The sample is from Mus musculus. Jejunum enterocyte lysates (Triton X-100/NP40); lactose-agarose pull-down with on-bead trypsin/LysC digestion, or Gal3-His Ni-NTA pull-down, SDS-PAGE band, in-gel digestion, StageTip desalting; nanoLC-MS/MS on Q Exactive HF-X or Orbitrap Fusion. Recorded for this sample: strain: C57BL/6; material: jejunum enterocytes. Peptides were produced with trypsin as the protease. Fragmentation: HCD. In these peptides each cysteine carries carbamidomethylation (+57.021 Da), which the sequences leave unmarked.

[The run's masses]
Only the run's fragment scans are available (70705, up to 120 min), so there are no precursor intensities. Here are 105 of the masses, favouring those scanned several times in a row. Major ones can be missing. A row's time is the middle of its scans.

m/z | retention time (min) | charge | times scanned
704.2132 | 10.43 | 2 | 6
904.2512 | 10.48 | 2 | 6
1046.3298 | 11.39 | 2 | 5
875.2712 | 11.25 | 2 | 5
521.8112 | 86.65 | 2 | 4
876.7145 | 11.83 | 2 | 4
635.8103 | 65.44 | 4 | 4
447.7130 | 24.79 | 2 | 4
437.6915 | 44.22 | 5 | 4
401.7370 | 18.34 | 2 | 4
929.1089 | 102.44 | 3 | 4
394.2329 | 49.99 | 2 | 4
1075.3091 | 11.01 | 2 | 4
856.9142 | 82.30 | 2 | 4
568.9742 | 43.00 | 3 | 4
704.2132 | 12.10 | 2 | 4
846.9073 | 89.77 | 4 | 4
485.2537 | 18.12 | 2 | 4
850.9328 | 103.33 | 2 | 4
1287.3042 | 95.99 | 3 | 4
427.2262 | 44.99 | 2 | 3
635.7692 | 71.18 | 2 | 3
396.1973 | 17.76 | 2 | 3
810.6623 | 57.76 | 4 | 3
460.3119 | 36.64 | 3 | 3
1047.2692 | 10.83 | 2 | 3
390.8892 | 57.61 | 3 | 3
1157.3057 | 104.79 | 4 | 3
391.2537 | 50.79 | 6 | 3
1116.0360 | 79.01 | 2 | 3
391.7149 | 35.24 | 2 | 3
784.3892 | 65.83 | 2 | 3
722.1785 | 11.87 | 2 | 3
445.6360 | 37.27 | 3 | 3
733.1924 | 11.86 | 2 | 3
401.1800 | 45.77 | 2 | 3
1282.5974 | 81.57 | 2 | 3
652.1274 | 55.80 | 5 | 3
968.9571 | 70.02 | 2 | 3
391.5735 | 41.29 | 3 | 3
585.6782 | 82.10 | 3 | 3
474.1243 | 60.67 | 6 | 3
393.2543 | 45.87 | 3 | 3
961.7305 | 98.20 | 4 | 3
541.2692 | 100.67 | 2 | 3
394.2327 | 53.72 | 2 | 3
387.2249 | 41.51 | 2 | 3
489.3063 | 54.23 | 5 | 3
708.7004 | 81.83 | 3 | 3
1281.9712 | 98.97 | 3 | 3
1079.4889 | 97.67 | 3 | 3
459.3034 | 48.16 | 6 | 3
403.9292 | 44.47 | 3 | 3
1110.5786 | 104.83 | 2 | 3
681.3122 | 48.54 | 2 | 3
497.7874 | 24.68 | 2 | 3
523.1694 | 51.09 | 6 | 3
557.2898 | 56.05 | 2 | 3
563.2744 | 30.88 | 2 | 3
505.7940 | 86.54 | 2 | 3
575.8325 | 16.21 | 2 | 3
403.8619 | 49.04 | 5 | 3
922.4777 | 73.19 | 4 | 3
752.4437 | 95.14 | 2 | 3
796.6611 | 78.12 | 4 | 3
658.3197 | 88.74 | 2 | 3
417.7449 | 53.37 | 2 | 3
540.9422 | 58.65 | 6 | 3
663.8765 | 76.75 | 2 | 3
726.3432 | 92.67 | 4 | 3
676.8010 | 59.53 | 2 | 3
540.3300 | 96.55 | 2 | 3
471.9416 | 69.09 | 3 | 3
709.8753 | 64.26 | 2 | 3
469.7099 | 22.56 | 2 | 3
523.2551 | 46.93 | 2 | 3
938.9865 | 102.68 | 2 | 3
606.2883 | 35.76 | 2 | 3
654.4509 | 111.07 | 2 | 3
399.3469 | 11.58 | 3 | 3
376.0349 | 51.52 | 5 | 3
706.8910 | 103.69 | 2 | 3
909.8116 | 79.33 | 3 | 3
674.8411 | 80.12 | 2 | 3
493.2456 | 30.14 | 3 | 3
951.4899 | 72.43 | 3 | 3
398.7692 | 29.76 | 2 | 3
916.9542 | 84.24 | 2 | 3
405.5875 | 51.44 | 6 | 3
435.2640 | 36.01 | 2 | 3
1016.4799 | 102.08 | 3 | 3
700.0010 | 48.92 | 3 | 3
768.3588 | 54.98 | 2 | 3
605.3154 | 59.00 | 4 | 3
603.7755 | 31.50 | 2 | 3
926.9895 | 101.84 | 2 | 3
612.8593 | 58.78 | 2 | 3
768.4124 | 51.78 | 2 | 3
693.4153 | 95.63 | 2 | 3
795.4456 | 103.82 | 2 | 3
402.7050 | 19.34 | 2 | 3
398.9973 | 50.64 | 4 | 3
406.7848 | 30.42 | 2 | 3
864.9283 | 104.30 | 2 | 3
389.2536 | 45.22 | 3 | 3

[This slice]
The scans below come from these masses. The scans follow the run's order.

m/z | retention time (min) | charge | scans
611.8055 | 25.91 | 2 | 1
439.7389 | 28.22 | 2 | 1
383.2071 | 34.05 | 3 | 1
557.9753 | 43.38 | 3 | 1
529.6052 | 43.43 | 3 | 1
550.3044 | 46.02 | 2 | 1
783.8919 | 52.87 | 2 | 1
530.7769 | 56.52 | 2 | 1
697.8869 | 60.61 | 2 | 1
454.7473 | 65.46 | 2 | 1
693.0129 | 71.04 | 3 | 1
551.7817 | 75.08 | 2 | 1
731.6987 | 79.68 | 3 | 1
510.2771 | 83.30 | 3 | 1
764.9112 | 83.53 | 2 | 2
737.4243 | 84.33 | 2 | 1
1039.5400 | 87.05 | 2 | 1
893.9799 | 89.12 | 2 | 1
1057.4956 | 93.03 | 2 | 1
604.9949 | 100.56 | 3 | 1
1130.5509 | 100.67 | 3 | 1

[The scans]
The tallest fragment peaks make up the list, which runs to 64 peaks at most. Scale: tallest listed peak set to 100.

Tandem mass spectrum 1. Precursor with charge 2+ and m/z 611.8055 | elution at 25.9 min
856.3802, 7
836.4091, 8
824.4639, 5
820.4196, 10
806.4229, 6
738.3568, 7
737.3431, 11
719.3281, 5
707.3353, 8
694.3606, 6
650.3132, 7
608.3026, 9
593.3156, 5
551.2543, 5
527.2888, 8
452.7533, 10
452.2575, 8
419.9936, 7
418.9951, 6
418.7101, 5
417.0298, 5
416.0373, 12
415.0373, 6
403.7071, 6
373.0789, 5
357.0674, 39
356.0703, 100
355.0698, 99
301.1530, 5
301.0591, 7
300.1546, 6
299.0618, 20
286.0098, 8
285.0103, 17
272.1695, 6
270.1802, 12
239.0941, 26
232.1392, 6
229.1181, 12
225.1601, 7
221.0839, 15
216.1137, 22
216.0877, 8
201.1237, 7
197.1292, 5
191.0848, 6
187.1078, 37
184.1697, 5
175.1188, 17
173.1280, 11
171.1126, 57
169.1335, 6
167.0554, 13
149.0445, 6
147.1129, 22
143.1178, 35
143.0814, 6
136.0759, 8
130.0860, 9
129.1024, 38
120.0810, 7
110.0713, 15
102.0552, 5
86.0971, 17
Ranked matches: unidentified

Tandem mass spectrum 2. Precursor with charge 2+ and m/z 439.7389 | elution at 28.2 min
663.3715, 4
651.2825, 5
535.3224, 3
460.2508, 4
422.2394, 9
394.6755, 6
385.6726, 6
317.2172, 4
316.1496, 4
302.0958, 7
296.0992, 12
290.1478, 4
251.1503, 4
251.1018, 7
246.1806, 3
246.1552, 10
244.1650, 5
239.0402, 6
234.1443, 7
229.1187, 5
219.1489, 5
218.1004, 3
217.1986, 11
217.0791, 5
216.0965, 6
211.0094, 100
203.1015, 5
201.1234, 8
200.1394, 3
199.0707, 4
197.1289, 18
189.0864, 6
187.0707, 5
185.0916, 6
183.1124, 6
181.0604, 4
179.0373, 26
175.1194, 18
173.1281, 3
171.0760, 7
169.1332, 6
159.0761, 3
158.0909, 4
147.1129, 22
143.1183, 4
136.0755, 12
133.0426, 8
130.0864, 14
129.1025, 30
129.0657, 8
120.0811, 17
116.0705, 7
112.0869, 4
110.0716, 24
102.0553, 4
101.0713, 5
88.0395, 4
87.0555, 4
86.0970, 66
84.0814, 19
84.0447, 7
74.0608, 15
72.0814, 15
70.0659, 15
Ranked matches:
1. TNQAFAVK, almost certain, 99%
Ion assignments: immonium V at 72.0814, a1 at 74.0608, immonium Q-NH3 at 84.0447, immonium K-NH3 at 84.0814, immonium N at 87.0555, immonium Q at 101.0713, immonium F at 120.0811, y1-H2O at 129.1025, y1-NH3 at 130.0864, y1 at 147.1129, b2-NH3 at 199.0707, b2 at 216.0965, y2 at 246.1806, y3 at 317.2172, y5 at 535.3224, y6 at 663.3715

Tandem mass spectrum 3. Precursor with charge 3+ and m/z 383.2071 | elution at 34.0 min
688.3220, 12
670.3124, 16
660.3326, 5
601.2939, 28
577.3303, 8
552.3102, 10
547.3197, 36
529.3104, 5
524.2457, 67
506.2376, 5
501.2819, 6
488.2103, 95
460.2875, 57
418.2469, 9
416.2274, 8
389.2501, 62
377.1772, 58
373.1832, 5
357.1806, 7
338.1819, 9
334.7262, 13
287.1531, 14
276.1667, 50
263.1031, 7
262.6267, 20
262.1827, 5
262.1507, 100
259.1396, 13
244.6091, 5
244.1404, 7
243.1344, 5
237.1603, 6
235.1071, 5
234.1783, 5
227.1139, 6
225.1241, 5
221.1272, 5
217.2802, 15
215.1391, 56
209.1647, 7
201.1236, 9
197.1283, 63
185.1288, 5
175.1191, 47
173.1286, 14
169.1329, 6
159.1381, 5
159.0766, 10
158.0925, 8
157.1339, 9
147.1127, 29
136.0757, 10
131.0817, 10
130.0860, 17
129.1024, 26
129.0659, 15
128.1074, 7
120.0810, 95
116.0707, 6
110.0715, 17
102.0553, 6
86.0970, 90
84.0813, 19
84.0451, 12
Ranked matches:
1. SREDLSALTR, almost certain, 99%
Ion assignments: immonium E-H2O at 84.0451, immonium L/I at 86.0970, immonium E at 102.0553, y1-NH3 at 158.0925, y1 at 175.1191, b2-NH3 at 227.1139, b2 at 244.1404, b4^2 at 244.6091, y2-NH3 at 259.1396, y2 at 276.1667, b3 at 373.1832, y3 at 389.2501, y4 at 460.2875, b4 at 488.2103, y5-H2O at 529.3104, y5 at 547.3197, b5 at 601.2939, a6 at 660.3326, b6-H2O at 670.3124, b6 at 688.3220

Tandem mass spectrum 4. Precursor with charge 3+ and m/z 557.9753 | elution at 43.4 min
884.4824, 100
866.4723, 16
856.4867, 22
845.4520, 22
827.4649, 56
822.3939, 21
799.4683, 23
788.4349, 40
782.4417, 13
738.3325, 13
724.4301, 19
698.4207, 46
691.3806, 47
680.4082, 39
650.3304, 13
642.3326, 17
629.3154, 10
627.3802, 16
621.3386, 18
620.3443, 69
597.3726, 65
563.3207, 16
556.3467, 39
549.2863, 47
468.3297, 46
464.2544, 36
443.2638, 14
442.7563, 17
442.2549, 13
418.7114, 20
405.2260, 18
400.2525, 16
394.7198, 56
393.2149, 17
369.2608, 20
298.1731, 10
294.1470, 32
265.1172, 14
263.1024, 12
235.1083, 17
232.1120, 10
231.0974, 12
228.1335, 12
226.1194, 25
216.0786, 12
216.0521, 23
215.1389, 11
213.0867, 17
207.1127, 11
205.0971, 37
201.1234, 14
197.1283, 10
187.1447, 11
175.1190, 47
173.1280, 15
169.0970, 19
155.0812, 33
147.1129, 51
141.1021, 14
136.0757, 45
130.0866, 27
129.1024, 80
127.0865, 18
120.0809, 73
Ranked matches:
1. RVLVETEGPAGVAVM[Oxidation]K, almost certain, 99%
Ion assignments: b2-NH3^2 at 120.0809, internal-GP-CO at 127.0865, y1-H2O at 129.1024, y1-NH3 at 130.0866, internal-PA-CO at 141.1021, y1 at 147.1129, internal-GP at 155.0812, internal-PA at 169.0970, internal-ET-H2O at 213.0867, internal-GPA at 226.1194, internal-AGV at 228.1335, internal-ET at 231.0974, y2 at 294.1470, b3 at 369.2608, y3 at 393.2149, y8^2 at 394.7198, y4-CH4SO at 400.2525, b7-H2O^2 at 405.2260, y4 at 464.2544, b4 at 468.3297, y6-CH4SO at 556.3467, y5 at 563.3207, b5 at 597.3726, y6 at 620.3443, y7-CH4SO at 627.3802, b6-H2O at 680.4082, y7 at 691.3806, b6 at 698.4207, y8-CH4SO at 724.4301, y8 at 788.4349, a7 at 799.4683, b7 at 827.4649, y9 at 845.4520, a8 at 856.4867, b8-H2O at 866.4723, b8 at 884.4824

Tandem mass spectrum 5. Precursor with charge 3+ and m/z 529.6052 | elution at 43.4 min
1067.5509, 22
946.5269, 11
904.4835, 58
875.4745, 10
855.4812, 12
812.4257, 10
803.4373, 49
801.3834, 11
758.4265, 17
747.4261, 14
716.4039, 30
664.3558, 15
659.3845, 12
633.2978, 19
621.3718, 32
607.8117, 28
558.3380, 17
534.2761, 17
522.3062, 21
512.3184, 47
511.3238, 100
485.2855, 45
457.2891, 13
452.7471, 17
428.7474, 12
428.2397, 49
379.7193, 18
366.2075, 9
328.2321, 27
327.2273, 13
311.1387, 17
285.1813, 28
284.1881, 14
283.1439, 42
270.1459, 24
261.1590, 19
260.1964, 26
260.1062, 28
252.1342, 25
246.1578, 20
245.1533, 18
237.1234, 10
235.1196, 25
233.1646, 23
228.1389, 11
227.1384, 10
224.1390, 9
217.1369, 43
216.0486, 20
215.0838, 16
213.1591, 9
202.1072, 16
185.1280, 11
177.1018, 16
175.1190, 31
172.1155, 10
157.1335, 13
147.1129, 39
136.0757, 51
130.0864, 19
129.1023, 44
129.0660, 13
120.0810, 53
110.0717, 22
Ranked matches:
1. GAMIFYTSGTTGRPK, almost certain, 99%
Ion assignments: immonium F at 120.0810, b2 at 129.0660, y1-H2O at 129.1023, y1-NH3 at 130.0864, immonium Y at 136.0757, y1 at 147.1129, y2-NH3 at 227.1384, b3 at 260.1062, y9^2 at 452.7471, y4 at 457.2891, y10^2 at 534.2761, y5 at 558.3380, y11^2 at 607.8117, y6 at 659.3845, y12^2 at 664.3558, y7 at 716.4039, y8 at 803.4373, y9 at 904.4835, y10 at 1067.5509

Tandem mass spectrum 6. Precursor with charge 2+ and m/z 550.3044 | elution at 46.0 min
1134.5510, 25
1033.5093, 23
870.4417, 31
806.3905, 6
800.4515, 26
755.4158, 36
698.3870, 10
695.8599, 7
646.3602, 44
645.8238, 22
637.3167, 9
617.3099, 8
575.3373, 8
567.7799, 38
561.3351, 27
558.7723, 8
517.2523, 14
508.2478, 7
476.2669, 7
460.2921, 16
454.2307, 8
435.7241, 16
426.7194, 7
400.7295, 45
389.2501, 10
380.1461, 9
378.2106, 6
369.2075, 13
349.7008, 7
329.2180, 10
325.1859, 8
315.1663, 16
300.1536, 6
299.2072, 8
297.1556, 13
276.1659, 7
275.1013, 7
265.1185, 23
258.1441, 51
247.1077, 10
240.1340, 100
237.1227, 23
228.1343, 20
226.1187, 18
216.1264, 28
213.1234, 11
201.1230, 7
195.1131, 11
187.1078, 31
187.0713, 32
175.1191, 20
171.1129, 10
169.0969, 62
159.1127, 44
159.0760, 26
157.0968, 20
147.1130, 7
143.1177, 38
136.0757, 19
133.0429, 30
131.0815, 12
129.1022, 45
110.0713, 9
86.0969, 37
Ranked matches:
1. GELPQVEVTK, almost certain, 99%
Ion assignments: immonium L/I at 86.0969, y1-H2O at 129.1022, y1 at 147.1130, a2 at 159.0760, b2 at 187.0713, b3 at 300.1536, y3-H2O at 329.2180, y7^2 at 400.7295, y4 at 476.2669, y5 at 575.3373, y7 at 800.4515

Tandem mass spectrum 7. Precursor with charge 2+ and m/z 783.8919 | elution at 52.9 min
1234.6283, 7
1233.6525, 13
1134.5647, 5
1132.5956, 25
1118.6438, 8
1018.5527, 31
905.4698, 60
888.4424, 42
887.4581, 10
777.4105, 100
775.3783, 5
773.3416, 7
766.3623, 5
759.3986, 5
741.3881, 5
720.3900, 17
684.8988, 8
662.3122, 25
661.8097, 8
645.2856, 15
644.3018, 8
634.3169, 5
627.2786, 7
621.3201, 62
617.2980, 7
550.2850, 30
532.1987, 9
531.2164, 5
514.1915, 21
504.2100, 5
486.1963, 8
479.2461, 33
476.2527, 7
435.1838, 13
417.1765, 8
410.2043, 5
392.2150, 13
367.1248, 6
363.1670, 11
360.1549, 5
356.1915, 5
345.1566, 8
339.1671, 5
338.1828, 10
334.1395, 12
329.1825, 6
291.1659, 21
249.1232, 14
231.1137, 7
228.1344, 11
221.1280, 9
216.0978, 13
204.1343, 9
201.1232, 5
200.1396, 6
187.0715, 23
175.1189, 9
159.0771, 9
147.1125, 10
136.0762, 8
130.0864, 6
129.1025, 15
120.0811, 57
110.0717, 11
Ranked matches:
1. GEFTNLQGVAASTSGK, almost certain, 99%
Ion assignments: immonium F at 120.0811, y1-H2O at 129.1025, y1-NH3 at 130.0864, y1 at 147.1125, a2 at 159.0771, b2 at 187.0715, internal-NL-CO at 200.1396, y2 at 204.1343, internal-TN at 216.0978, internal-FT-CO at 221.1280, internal-NL at 228.1344, internal-FT-H2O at 231.1137, internal-FT at 249.1232, y3 at 291.1659, internal-TNL at 329.1825, b3 at 334.1395, internal-FTN-H2O at 345.1566, internal-NLQ at 356.1915, internal-FTN at 363.1670, y4 at 392.2150, b4-H2O at 417.1765, b4 at 435.1838, internal-FTNL at 476.2527, y5 at 479.2461, b5-H2O at 531.2164, b5-NH3 at 532.1987, y6 at 550.2850, y7 at 621.3201, a6 at 634.3169, b6-H2O at 644.3018, b6-NH3 at 645.2856, b6 at 662.3122, y8 at 720.3900, y9-H2O at 759.3986, b7-NH3 at 773.3416, precursor-NH3^2 at 775.3783, y9 at 777.4105, y10-H2O at 887.4581, y10-NH3 at 888.4424, y10 at 905.4698, y11 at 1018.5527, y12 at 1132.5956, y13 at 1233.6525

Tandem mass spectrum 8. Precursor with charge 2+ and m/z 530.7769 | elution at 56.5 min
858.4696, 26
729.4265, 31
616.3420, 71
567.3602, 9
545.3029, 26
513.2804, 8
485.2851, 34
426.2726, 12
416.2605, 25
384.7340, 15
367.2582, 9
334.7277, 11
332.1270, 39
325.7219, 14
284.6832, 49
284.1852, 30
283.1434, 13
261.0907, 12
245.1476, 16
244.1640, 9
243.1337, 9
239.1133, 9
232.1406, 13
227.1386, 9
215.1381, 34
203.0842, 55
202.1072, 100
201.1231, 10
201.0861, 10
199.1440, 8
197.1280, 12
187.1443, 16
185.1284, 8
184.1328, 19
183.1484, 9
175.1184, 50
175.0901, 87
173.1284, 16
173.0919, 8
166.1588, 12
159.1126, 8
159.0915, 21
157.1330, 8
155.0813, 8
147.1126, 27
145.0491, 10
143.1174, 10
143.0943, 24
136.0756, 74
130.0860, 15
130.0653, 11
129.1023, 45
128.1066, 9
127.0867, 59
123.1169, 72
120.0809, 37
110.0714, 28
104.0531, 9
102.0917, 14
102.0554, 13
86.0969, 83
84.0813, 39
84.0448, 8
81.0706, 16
Ranked matches:
1. AMEIAEALGR, almost certain, 99%
Ion assignments: immonium E-H2O at 84.0448, immonium L/I at 86.0969, immonium E at 102.0554, immonium M at 104.0531, a2 at 175.0901, y1 at 175.1184, b2 at 203.0842, y2 at 232.1406, b3 at 332.1270, y4 at 416.2605, y5 at 545.3029, y6 at 616.3420, y7 at 729.4265, y8 at 858.4696

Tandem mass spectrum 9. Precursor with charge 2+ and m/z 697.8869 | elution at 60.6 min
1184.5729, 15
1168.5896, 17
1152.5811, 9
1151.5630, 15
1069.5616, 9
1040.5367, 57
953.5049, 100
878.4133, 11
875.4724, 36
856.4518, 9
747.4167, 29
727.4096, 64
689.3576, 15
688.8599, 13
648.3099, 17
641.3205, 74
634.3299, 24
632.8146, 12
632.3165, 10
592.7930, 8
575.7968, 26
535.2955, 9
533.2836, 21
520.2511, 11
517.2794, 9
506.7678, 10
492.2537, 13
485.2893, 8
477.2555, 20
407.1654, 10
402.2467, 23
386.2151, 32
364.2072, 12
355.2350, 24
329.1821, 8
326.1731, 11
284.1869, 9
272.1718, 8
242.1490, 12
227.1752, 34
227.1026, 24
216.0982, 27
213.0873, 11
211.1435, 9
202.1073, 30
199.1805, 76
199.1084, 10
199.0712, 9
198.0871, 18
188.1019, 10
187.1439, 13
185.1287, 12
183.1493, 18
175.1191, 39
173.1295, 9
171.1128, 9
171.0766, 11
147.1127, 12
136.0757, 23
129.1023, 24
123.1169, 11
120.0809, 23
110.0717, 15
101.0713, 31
Ranked matches:
1. LIQSPEPLDLNR, almost certain, 99%
Ion assignments: immonium Q at 101.0713, y1 at 175.1191, internal-PL-CO at 183.1493, internal-QS-CO at 188.1019, internal-QS-H2O at 198.0871, internal-PE-CO at 199.1084, a2 at 199.1805, internal-PL at 211.1435, internal-QS at 216.0982, internal-PE at 227.1026, b2 at 227.1752, internal-IQ at 242.1490, internal-PLD at 326.1731, internal-IQS at 329.1821, b3 at 355.2350, y6^2 at 364.2072, y3 at 402.2467, y8^2 at 477.2555, y10-H2O^2 at 575.7968, y6 at 727.4096, y7 at 856.4518, y8 at 953.5049, y9 at 1040.5367, y10-NH3 at 1151.5630, y10 at 1168.5896

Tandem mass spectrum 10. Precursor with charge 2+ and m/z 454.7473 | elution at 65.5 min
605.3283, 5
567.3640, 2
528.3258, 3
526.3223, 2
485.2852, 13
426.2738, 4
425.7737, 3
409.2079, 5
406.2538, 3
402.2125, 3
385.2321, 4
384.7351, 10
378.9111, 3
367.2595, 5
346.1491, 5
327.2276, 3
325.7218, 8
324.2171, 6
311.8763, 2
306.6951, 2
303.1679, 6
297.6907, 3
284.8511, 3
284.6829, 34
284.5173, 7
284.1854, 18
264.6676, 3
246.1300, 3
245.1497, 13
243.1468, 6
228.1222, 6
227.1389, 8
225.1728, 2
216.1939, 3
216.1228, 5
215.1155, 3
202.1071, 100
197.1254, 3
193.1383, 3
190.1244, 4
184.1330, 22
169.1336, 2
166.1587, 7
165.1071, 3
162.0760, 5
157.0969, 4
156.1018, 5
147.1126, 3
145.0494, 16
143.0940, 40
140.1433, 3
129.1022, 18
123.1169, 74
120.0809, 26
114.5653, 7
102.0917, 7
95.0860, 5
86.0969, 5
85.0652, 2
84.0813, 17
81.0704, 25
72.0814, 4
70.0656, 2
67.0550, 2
Ranked matches:
1. GVFPVFDK, highly likely, 90%
Ion assignments: immonium P at 70.0656, immonium V at 72.0814, immonium K-NH3 at 84.0813, immonium F at 120.0809, a2 at 129.1022, y1 at 147.1126, b2 at 157.0969, y4-NH3^2 at 246.1300, y5^2 at 303.1679, y3 at 409.2079, y5 at 605.3283

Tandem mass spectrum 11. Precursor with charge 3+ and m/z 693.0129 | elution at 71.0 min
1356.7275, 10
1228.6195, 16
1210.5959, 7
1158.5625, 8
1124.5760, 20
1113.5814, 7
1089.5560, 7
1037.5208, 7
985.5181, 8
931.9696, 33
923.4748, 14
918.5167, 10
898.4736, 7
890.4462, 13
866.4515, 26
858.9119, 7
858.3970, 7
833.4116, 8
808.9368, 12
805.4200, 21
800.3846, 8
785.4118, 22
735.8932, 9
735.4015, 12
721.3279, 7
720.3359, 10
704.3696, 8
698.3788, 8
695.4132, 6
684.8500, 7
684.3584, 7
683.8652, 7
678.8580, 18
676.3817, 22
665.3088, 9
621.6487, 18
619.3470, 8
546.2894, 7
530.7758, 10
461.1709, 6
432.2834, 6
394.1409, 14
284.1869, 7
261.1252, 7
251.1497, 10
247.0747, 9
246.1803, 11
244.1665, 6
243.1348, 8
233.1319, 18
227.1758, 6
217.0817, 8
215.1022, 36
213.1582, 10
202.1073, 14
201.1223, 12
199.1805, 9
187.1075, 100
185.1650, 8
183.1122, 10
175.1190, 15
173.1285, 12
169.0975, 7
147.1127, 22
Ranked matches:
1. DVMDFIKDQSLSHESVVK, almost certain, 99%
Ion assignments: y1 at 147.1127, y3^2 at 173.1285, internal-SL-H2O at 183.1122, a2 at 187.1075, internal-SL at 201.1223, b2 at 215.1022, internal-ES at 217.0817, y2 at 246.1803, internal-MD at 247.0747, internal-MDF at 394.1409, y4 at 432.2834, b4 at 461.1709, y16^3 at 621.6487, y12^2 at 678.8580, y6 at 698.3788, b6 at 721.3279, y13^2 at 735.4015, y7 at 785.4118, y14^2 at 808.9368, y15^2 at 866.4515, y16^2 at 931.9696, y9 at 985.5181, y10 at 1113.5814, y11-H2O at 1210.5959, y11 at 1228.6195, y12 at 1356.7275

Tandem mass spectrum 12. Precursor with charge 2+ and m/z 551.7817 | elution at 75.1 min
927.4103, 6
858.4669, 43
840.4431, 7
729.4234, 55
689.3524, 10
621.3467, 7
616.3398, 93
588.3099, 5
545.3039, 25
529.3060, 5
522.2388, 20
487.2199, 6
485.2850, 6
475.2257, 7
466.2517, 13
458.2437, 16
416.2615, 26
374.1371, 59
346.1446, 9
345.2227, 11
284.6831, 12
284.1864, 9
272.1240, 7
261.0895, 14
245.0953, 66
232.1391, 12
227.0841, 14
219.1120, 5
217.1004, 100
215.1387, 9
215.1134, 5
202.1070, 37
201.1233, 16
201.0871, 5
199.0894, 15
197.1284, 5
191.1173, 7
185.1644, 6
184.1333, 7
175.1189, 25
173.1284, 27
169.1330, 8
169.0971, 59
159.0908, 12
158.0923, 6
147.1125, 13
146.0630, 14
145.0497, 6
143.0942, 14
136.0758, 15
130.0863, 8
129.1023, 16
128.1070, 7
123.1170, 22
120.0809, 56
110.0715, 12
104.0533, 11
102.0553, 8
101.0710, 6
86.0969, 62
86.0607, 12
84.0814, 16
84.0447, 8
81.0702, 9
Relative to scan 8, the neutral mass is about 42.01 Da heavier. The peaks in common include that scan's y1, y2, y4, y5, y6, y7 and y8. Shifted by that mass: scan 8's b2 to 245.0953, b3 to 374.1371.
Ranked matches:
1. [Acetyl]-AMEIAEALGR, more likely than not, 80%
2. another sequence or form, less likely, 20%
Ion assignments: immonium E-H2O at 84.0447, a1 at 86.0607, immonium L/I at 86.0969, immonium E at 102.0553, immonium M at 104.0533, y1-NH3 at 158.0923, y1 at 175.1189, internal-AE at 201.0871, y2-NH3 at 215.1134, a2 at 217.1004, b2-H2O at 227.0841, y2 at 232.1391, b2 at 245.0953, internal-ME at 261.0895, internal-AEA at 272.1240, y3 at 345.2227, a3 at 346.1446, b3 at 374.1371, y4 at 416.2615, b4 at 487.2199, y5 at 545.3039, y6 at 616.3398, y7 at 729.4234, y8 at 858.4669

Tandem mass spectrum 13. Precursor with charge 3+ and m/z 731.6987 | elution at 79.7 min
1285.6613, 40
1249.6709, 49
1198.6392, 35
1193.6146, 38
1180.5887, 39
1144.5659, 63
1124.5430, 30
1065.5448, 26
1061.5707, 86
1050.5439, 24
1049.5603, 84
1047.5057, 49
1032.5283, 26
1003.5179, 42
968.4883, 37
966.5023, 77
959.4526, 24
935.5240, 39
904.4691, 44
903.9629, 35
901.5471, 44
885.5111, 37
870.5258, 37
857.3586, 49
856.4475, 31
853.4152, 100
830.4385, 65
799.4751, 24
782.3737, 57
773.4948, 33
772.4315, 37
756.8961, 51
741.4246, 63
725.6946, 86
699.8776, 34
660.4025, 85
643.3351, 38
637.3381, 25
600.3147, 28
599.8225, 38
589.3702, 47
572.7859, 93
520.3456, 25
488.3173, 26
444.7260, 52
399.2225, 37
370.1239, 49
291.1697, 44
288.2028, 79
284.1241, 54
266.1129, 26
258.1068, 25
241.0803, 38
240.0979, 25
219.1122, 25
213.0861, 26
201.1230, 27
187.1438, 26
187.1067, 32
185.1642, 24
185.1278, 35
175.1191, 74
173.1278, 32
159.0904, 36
Ranked matches:
1. QEEFFNLSHCQLATLISR, almost certain, 99%
Ion assignments: y1 at 175.1191, b2-H2O at 240.0979, b2-NH3 at 241.0803, b2 at 258.1068, b3-NH3 at 370.1239, y4 at 488.3173, y5 at 589.3702, y10^2 at 599.8225, y11^2 at 643.3351, y6 at 660.4025, y12^2 at 699.8776, precursor-H2O^3 at 725.6946, y13^2 at 756.8961, y7 at 773.4948, y14^2 at 830.4385, y8 at 901.5471, y15^2 at 903.9629, y15^2 isotope at 904.4691, y16^2 at 968.4883, y9 at 1061.5707, y10 at 1198.6392, y11 at 1285.6613

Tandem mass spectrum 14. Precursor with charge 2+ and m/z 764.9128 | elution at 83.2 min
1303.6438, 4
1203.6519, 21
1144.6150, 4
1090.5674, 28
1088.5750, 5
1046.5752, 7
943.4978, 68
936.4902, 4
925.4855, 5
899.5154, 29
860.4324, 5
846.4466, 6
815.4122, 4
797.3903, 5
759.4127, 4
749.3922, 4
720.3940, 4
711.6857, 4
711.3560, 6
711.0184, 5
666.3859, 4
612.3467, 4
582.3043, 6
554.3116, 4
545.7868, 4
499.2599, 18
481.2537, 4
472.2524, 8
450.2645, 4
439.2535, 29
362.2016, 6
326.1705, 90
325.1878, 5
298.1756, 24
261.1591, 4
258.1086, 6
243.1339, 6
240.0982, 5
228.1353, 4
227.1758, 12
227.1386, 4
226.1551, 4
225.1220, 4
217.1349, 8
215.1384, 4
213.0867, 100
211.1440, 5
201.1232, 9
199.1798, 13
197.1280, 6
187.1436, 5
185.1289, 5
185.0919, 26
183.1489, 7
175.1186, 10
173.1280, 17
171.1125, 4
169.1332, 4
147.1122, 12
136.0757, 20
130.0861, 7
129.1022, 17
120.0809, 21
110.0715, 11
Ranked matches:
1. [Delta:H(2)C(2)]-DAILFPSFIHSQK, about even, 45%
2. [Delta:H(2)C(2)]-DALLFPSFIHSQK, about even, 45%
Ion assignments under the best match: immonium H at 110.0715, immonium F at 120.0809, y1-H2O at 129.1022, y1-NH3 at 130.0861, y1 at 147.1122, a2 at 185.0919, internal-AI at 185.1289, internal-IL-CO at 199.1798, b2 at 213.0867, internal-IL at 227.1758, internal-LF at 261.1591, a3 at 298.1756, b3 at 326.1705, y3 at 362.2016, b4 at 439.2535, y8^2 at 472.2524, y4-H2O at 481.2537, y4 at 499.2599, y9^2 at 545.7868, internal-PSFIH at 582.3043, y5 at 612.3467, y6 at 759.4127, y7 at 846.4466, y8-H2O at 925.4855, y8 at 943.4978, y9 at 1090.5674, y10 at 1203.6519

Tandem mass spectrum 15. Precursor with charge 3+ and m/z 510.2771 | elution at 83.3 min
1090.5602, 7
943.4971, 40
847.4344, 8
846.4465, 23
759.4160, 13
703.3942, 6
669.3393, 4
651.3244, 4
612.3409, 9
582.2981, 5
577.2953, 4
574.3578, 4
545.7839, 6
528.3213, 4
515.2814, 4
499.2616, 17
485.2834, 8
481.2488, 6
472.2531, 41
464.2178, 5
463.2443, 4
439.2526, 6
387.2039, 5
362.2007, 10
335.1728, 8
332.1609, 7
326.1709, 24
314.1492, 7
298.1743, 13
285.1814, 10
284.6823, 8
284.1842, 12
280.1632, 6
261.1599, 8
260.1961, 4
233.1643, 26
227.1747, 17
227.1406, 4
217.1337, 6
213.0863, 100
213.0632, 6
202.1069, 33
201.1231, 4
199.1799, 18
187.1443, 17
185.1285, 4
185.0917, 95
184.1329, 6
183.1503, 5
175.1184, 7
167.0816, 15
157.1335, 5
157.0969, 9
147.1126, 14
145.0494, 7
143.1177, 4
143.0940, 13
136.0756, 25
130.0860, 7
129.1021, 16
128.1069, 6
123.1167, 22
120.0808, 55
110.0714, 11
Ranked matches:
1. [Delta:H(2)C(2)]-DAILFPSFIHSQK, about even, 45%
2. [Delta:H(2)C(2)]-DALLFPSFIHSQK, about even, 45%
3. another sequence or form, less likely, 10%
Ion assignments under the best match: immonium H at 110.0714, immonium F at 120.0808, y1-H2O at 129.1021, y1-NH3 at 130.0860, y1 at 147.1126, internal-AI-CO at 157.1335, a2 at 185.0917, internal-AI at 185.1285, internal-IL-CO at 199.1799, b2 at 213.0863, internal-IL at 227.1747, internal-LF-CO at 233.1643, internal-LF at 261.1599, a3 at 298.1743, internal-FPS-H2O at 314.1492, b3 at 326.1709, internal-FPS at 332.1609, y3 at 362.2007, b4 at 439.2526, y8-H2O^2 at 463.2443, y8^2 at 472.2531, y4-H2O at 481.2488, y4 at 499.2616, y9^2 at 545.7839, internal-PSFIH at 582.2981, y5 at 612.3409, y6 at 759.4160, y7 at 846.4465, y8 at 943.4971, y9 at 1090.5602

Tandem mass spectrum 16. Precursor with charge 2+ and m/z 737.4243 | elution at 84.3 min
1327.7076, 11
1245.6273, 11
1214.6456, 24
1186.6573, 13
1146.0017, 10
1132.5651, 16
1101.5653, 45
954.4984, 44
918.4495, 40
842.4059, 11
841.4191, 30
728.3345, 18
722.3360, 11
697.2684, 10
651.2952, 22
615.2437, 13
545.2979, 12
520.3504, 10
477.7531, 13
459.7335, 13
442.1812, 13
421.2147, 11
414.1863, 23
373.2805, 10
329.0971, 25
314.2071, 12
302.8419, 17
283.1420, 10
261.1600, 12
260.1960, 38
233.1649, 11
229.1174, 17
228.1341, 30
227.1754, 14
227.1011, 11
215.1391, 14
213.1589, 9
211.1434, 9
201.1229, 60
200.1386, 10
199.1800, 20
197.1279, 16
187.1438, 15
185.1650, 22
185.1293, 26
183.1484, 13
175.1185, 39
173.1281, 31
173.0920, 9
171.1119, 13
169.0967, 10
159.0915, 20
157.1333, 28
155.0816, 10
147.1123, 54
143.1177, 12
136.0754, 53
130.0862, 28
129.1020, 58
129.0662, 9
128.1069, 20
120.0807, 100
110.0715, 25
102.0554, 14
Ranked matches:
1. RDNNDLLLFILK, almost certain, 99%
Ion assignments: immonium F at 120.0807, y1-H2O at 129.1020, y1-NH3 at 130.0862, y1 at 147.1123, y2 at 260.1960, y3 at 373.2805, b7^2 at 421.2147, b8^2 at 477.7531, y4 at 520.3504, b5 at 615.2437, b6 at 728.3345, b7 at 841.4191, b8 at 954.4984, b9 at 1101.5653, a10 at 1186.6573, b10 at 1214.6456

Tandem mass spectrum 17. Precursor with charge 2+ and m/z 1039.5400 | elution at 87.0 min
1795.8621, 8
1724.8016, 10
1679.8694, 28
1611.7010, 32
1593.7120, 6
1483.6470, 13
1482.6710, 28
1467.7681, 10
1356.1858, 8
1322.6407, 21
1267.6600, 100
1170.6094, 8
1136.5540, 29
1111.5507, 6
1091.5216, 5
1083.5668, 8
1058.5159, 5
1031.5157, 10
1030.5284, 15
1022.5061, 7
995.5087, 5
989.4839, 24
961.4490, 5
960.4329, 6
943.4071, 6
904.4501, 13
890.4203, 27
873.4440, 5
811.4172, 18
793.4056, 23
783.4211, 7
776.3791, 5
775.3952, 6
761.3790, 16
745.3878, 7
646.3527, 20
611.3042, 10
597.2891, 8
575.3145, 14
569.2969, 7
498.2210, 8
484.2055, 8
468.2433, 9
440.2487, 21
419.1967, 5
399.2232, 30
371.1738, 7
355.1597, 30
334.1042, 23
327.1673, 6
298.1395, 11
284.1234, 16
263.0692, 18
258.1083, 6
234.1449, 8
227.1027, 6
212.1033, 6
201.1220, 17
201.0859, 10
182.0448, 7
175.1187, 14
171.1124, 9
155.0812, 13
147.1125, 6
Ranked matches:
1. [Acetyl]-KLDPDSIPSPIQVIENDR, highly likely, 85%
2. another sequence or form, less likely, 15%
Ion assignments: b1 at 171.1124, y1 at 175.1187, b3 at 399.2232, internal-PDSIPS at 597.2891, b5 at 611.3042, y6 at 745.3878, a7 at 783.4211, b7-H2O at 793.4056, b7 at 811.4172, y7 at 873.4440, b9 at 995.5087, precursor-H2O^2 at 1030.5284, y9 at 1083.5668, y10 at 1170.6094, y11 at 1267.6600, y13 at 1467.7681, y15 at 1679.8694

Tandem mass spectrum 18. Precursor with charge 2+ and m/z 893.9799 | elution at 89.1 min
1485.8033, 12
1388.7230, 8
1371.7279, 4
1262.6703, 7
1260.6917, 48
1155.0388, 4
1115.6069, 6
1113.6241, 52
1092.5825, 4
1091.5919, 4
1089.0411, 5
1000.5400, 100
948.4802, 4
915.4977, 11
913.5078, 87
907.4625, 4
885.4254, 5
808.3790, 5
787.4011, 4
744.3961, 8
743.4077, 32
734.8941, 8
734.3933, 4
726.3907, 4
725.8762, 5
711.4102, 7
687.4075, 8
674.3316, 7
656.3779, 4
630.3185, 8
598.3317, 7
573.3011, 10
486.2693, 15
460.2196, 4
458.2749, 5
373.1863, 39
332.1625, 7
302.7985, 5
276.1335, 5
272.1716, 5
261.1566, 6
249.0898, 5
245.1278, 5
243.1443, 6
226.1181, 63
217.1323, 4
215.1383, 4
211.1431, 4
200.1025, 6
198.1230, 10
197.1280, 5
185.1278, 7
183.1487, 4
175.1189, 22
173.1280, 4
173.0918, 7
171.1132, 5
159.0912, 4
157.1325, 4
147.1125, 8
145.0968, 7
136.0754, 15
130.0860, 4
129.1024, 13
Ranked matches:
1. LGMPQFLSPEAQSLLR, almost certain, 99%
Ion assignments: b2 at 171.1132, y1 at 175.1189, internal-PQ-CO at 198.1230, internal-AQ at 200.1025, internal-PQ at 226.1181, internal-QF at 276.1335, internal-PQF at 373.1863, internal-PQFL at 486.2693, internal-PQFLS at 573.3011, b6 at 674.3316, y6 at 687.4075, y13-H2O^2 at 734.3933, y13-NH3^2 at 734.8941, y13^2 at 743.4077, y8 at 913.5078, y9 at 1000.5400, y10 at 1113.6241, y11 at 1260.6917, y12-NH3 at 1371.7279, y13 at 1485.8033

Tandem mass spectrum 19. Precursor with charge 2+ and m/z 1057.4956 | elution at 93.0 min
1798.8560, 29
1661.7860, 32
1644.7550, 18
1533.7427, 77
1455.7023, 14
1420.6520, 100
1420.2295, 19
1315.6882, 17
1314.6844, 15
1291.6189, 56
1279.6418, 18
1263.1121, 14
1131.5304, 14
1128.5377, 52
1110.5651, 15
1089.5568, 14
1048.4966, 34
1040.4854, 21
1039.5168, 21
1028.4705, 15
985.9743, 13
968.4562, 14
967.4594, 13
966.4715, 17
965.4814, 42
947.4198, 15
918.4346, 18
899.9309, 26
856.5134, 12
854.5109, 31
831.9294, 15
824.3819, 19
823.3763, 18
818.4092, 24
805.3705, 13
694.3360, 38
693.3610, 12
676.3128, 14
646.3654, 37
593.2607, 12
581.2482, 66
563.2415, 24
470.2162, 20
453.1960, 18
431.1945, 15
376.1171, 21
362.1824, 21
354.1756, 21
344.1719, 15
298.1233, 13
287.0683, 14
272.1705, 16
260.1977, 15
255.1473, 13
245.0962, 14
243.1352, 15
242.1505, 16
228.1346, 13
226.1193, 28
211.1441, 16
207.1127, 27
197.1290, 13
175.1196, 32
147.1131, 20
Ranked matches:
1. [Acetyl]-ICHQIEYYFGDFNLPR, highly likely, 90%
Ion assignments: y1 at 175.1196, internal-LP at 211.1441, internal-NL at 228.1346, internal-QI at 242.1505, internal-IE at 243.1352, y2-NH3 at 255.1473, y2 at 272.1705, b2-H2O at 298.1233, b3 at 453.1960, b4-H2O at 563.2415, b4 at 581.2482, y5 at 646.3654, b5-H2O at 676.3128, b5 at 694.3360, b6-H2O at 805.3705, y7 at 818.4092, b6 at 823.3763, b6 isotope at 824.3819, y14^2 at 899.9309, y8 at 965.4814, precursor-H2O^2 at 1048.4966, y9 at 1128.5377, y10 at 1291.6189, y11 at 1420.6520, y12 at 1533.7427, y13-NH3 at 1644.7550, y13 at 1661.7860, y14 at 1798.8560

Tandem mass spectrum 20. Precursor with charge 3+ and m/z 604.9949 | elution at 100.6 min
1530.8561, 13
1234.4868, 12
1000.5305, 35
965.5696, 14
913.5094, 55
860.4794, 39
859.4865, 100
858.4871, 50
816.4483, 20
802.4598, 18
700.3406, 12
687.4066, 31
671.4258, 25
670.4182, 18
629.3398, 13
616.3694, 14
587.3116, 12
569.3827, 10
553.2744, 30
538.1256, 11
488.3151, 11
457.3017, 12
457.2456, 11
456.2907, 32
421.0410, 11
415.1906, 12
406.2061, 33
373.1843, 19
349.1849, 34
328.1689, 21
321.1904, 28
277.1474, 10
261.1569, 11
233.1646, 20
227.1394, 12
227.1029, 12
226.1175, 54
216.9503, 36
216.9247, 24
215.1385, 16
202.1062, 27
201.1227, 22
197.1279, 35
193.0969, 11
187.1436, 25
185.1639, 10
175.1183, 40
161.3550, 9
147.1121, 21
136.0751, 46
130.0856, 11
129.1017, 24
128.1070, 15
Relative to scan 18, this peptide measures about 26.02 Da heavier. Shared peaks include that scan's y1, y6, y8 and y9. Shifted by that mass: that scan's b2 to 197.1279, b6 to 700.3406.
Ranked matches:
1. [Delta:H(2)C(2)]-LGMPQFLSPEAQSLLR, highly likely, 85%
2. another sequence or form, less likely, 15%
Ion assignments: y1 at 175.1183, b2 at 197.1279, b3 at 328.1689, internal-PQF at 373.1843, y8^2 at 457.2456, y4 at 488.3151, b5 at 553.2744, y5 at 616.3694, y6 at 687.4066, b6 at 700.3406, y7 at 816.4483, y8 at 913.5094, y9 at 1000.5305

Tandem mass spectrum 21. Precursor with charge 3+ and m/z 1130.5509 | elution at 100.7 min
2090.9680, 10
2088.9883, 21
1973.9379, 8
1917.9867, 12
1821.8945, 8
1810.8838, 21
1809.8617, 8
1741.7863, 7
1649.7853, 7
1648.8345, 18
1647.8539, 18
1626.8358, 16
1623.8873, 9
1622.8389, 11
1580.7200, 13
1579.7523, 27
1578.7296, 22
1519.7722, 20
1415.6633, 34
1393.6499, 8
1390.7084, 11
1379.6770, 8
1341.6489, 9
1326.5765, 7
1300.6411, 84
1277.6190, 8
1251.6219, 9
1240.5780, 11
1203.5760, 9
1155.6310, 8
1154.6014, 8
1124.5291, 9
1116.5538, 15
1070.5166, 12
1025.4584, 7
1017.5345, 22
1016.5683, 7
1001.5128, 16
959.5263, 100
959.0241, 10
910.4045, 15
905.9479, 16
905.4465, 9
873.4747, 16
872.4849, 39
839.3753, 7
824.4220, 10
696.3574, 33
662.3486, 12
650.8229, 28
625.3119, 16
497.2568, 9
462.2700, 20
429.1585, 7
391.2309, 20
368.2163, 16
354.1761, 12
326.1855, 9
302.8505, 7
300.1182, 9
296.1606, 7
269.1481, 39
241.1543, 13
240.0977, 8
Ranked matches: no reliable match

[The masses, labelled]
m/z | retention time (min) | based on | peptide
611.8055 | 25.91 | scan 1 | no label
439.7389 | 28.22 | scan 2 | TNQAFAVK
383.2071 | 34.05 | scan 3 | SREDLSALTR
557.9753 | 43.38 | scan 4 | RVLVETEGPAGVAVM[Oxidation]K
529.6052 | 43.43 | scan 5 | GAMIFYTSGTTGRPK
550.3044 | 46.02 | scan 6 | GELPQVEVTK
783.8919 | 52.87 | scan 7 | GEFTNLQGVAASTSGK
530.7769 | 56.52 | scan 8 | AMEIAEALGR
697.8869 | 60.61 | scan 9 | LIQSPEPLDLNR
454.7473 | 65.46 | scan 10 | GVFPVFDK
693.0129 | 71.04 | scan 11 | DVMDFIKDQSLSHESVVK
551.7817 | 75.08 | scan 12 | [Acetyl]-AMEIAEALGR (uncertain)
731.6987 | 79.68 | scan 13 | QEEFFNLSHCQLATLISR
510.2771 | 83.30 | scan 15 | [Delta:H(2)C(2)]-DAILFPSFIHSQK (I or L uncertain)
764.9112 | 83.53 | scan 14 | [Delta:H(2)C(2)]-DAILFPSFIHSQK (I or L uncertain)
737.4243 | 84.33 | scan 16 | RDNNDLLLFILK
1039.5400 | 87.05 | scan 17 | [Acetyl]-KLDPDSIPSPIQVIENDR
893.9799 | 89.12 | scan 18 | LGMPQFLSPEAQSLLR
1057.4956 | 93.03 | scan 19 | [Acetyl]-ICHQIEYYFGDFNLPR
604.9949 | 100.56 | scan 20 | [Delta:H(2)C(2)]-LGMPQFLSPEAQSLLR
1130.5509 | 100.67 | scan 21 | no label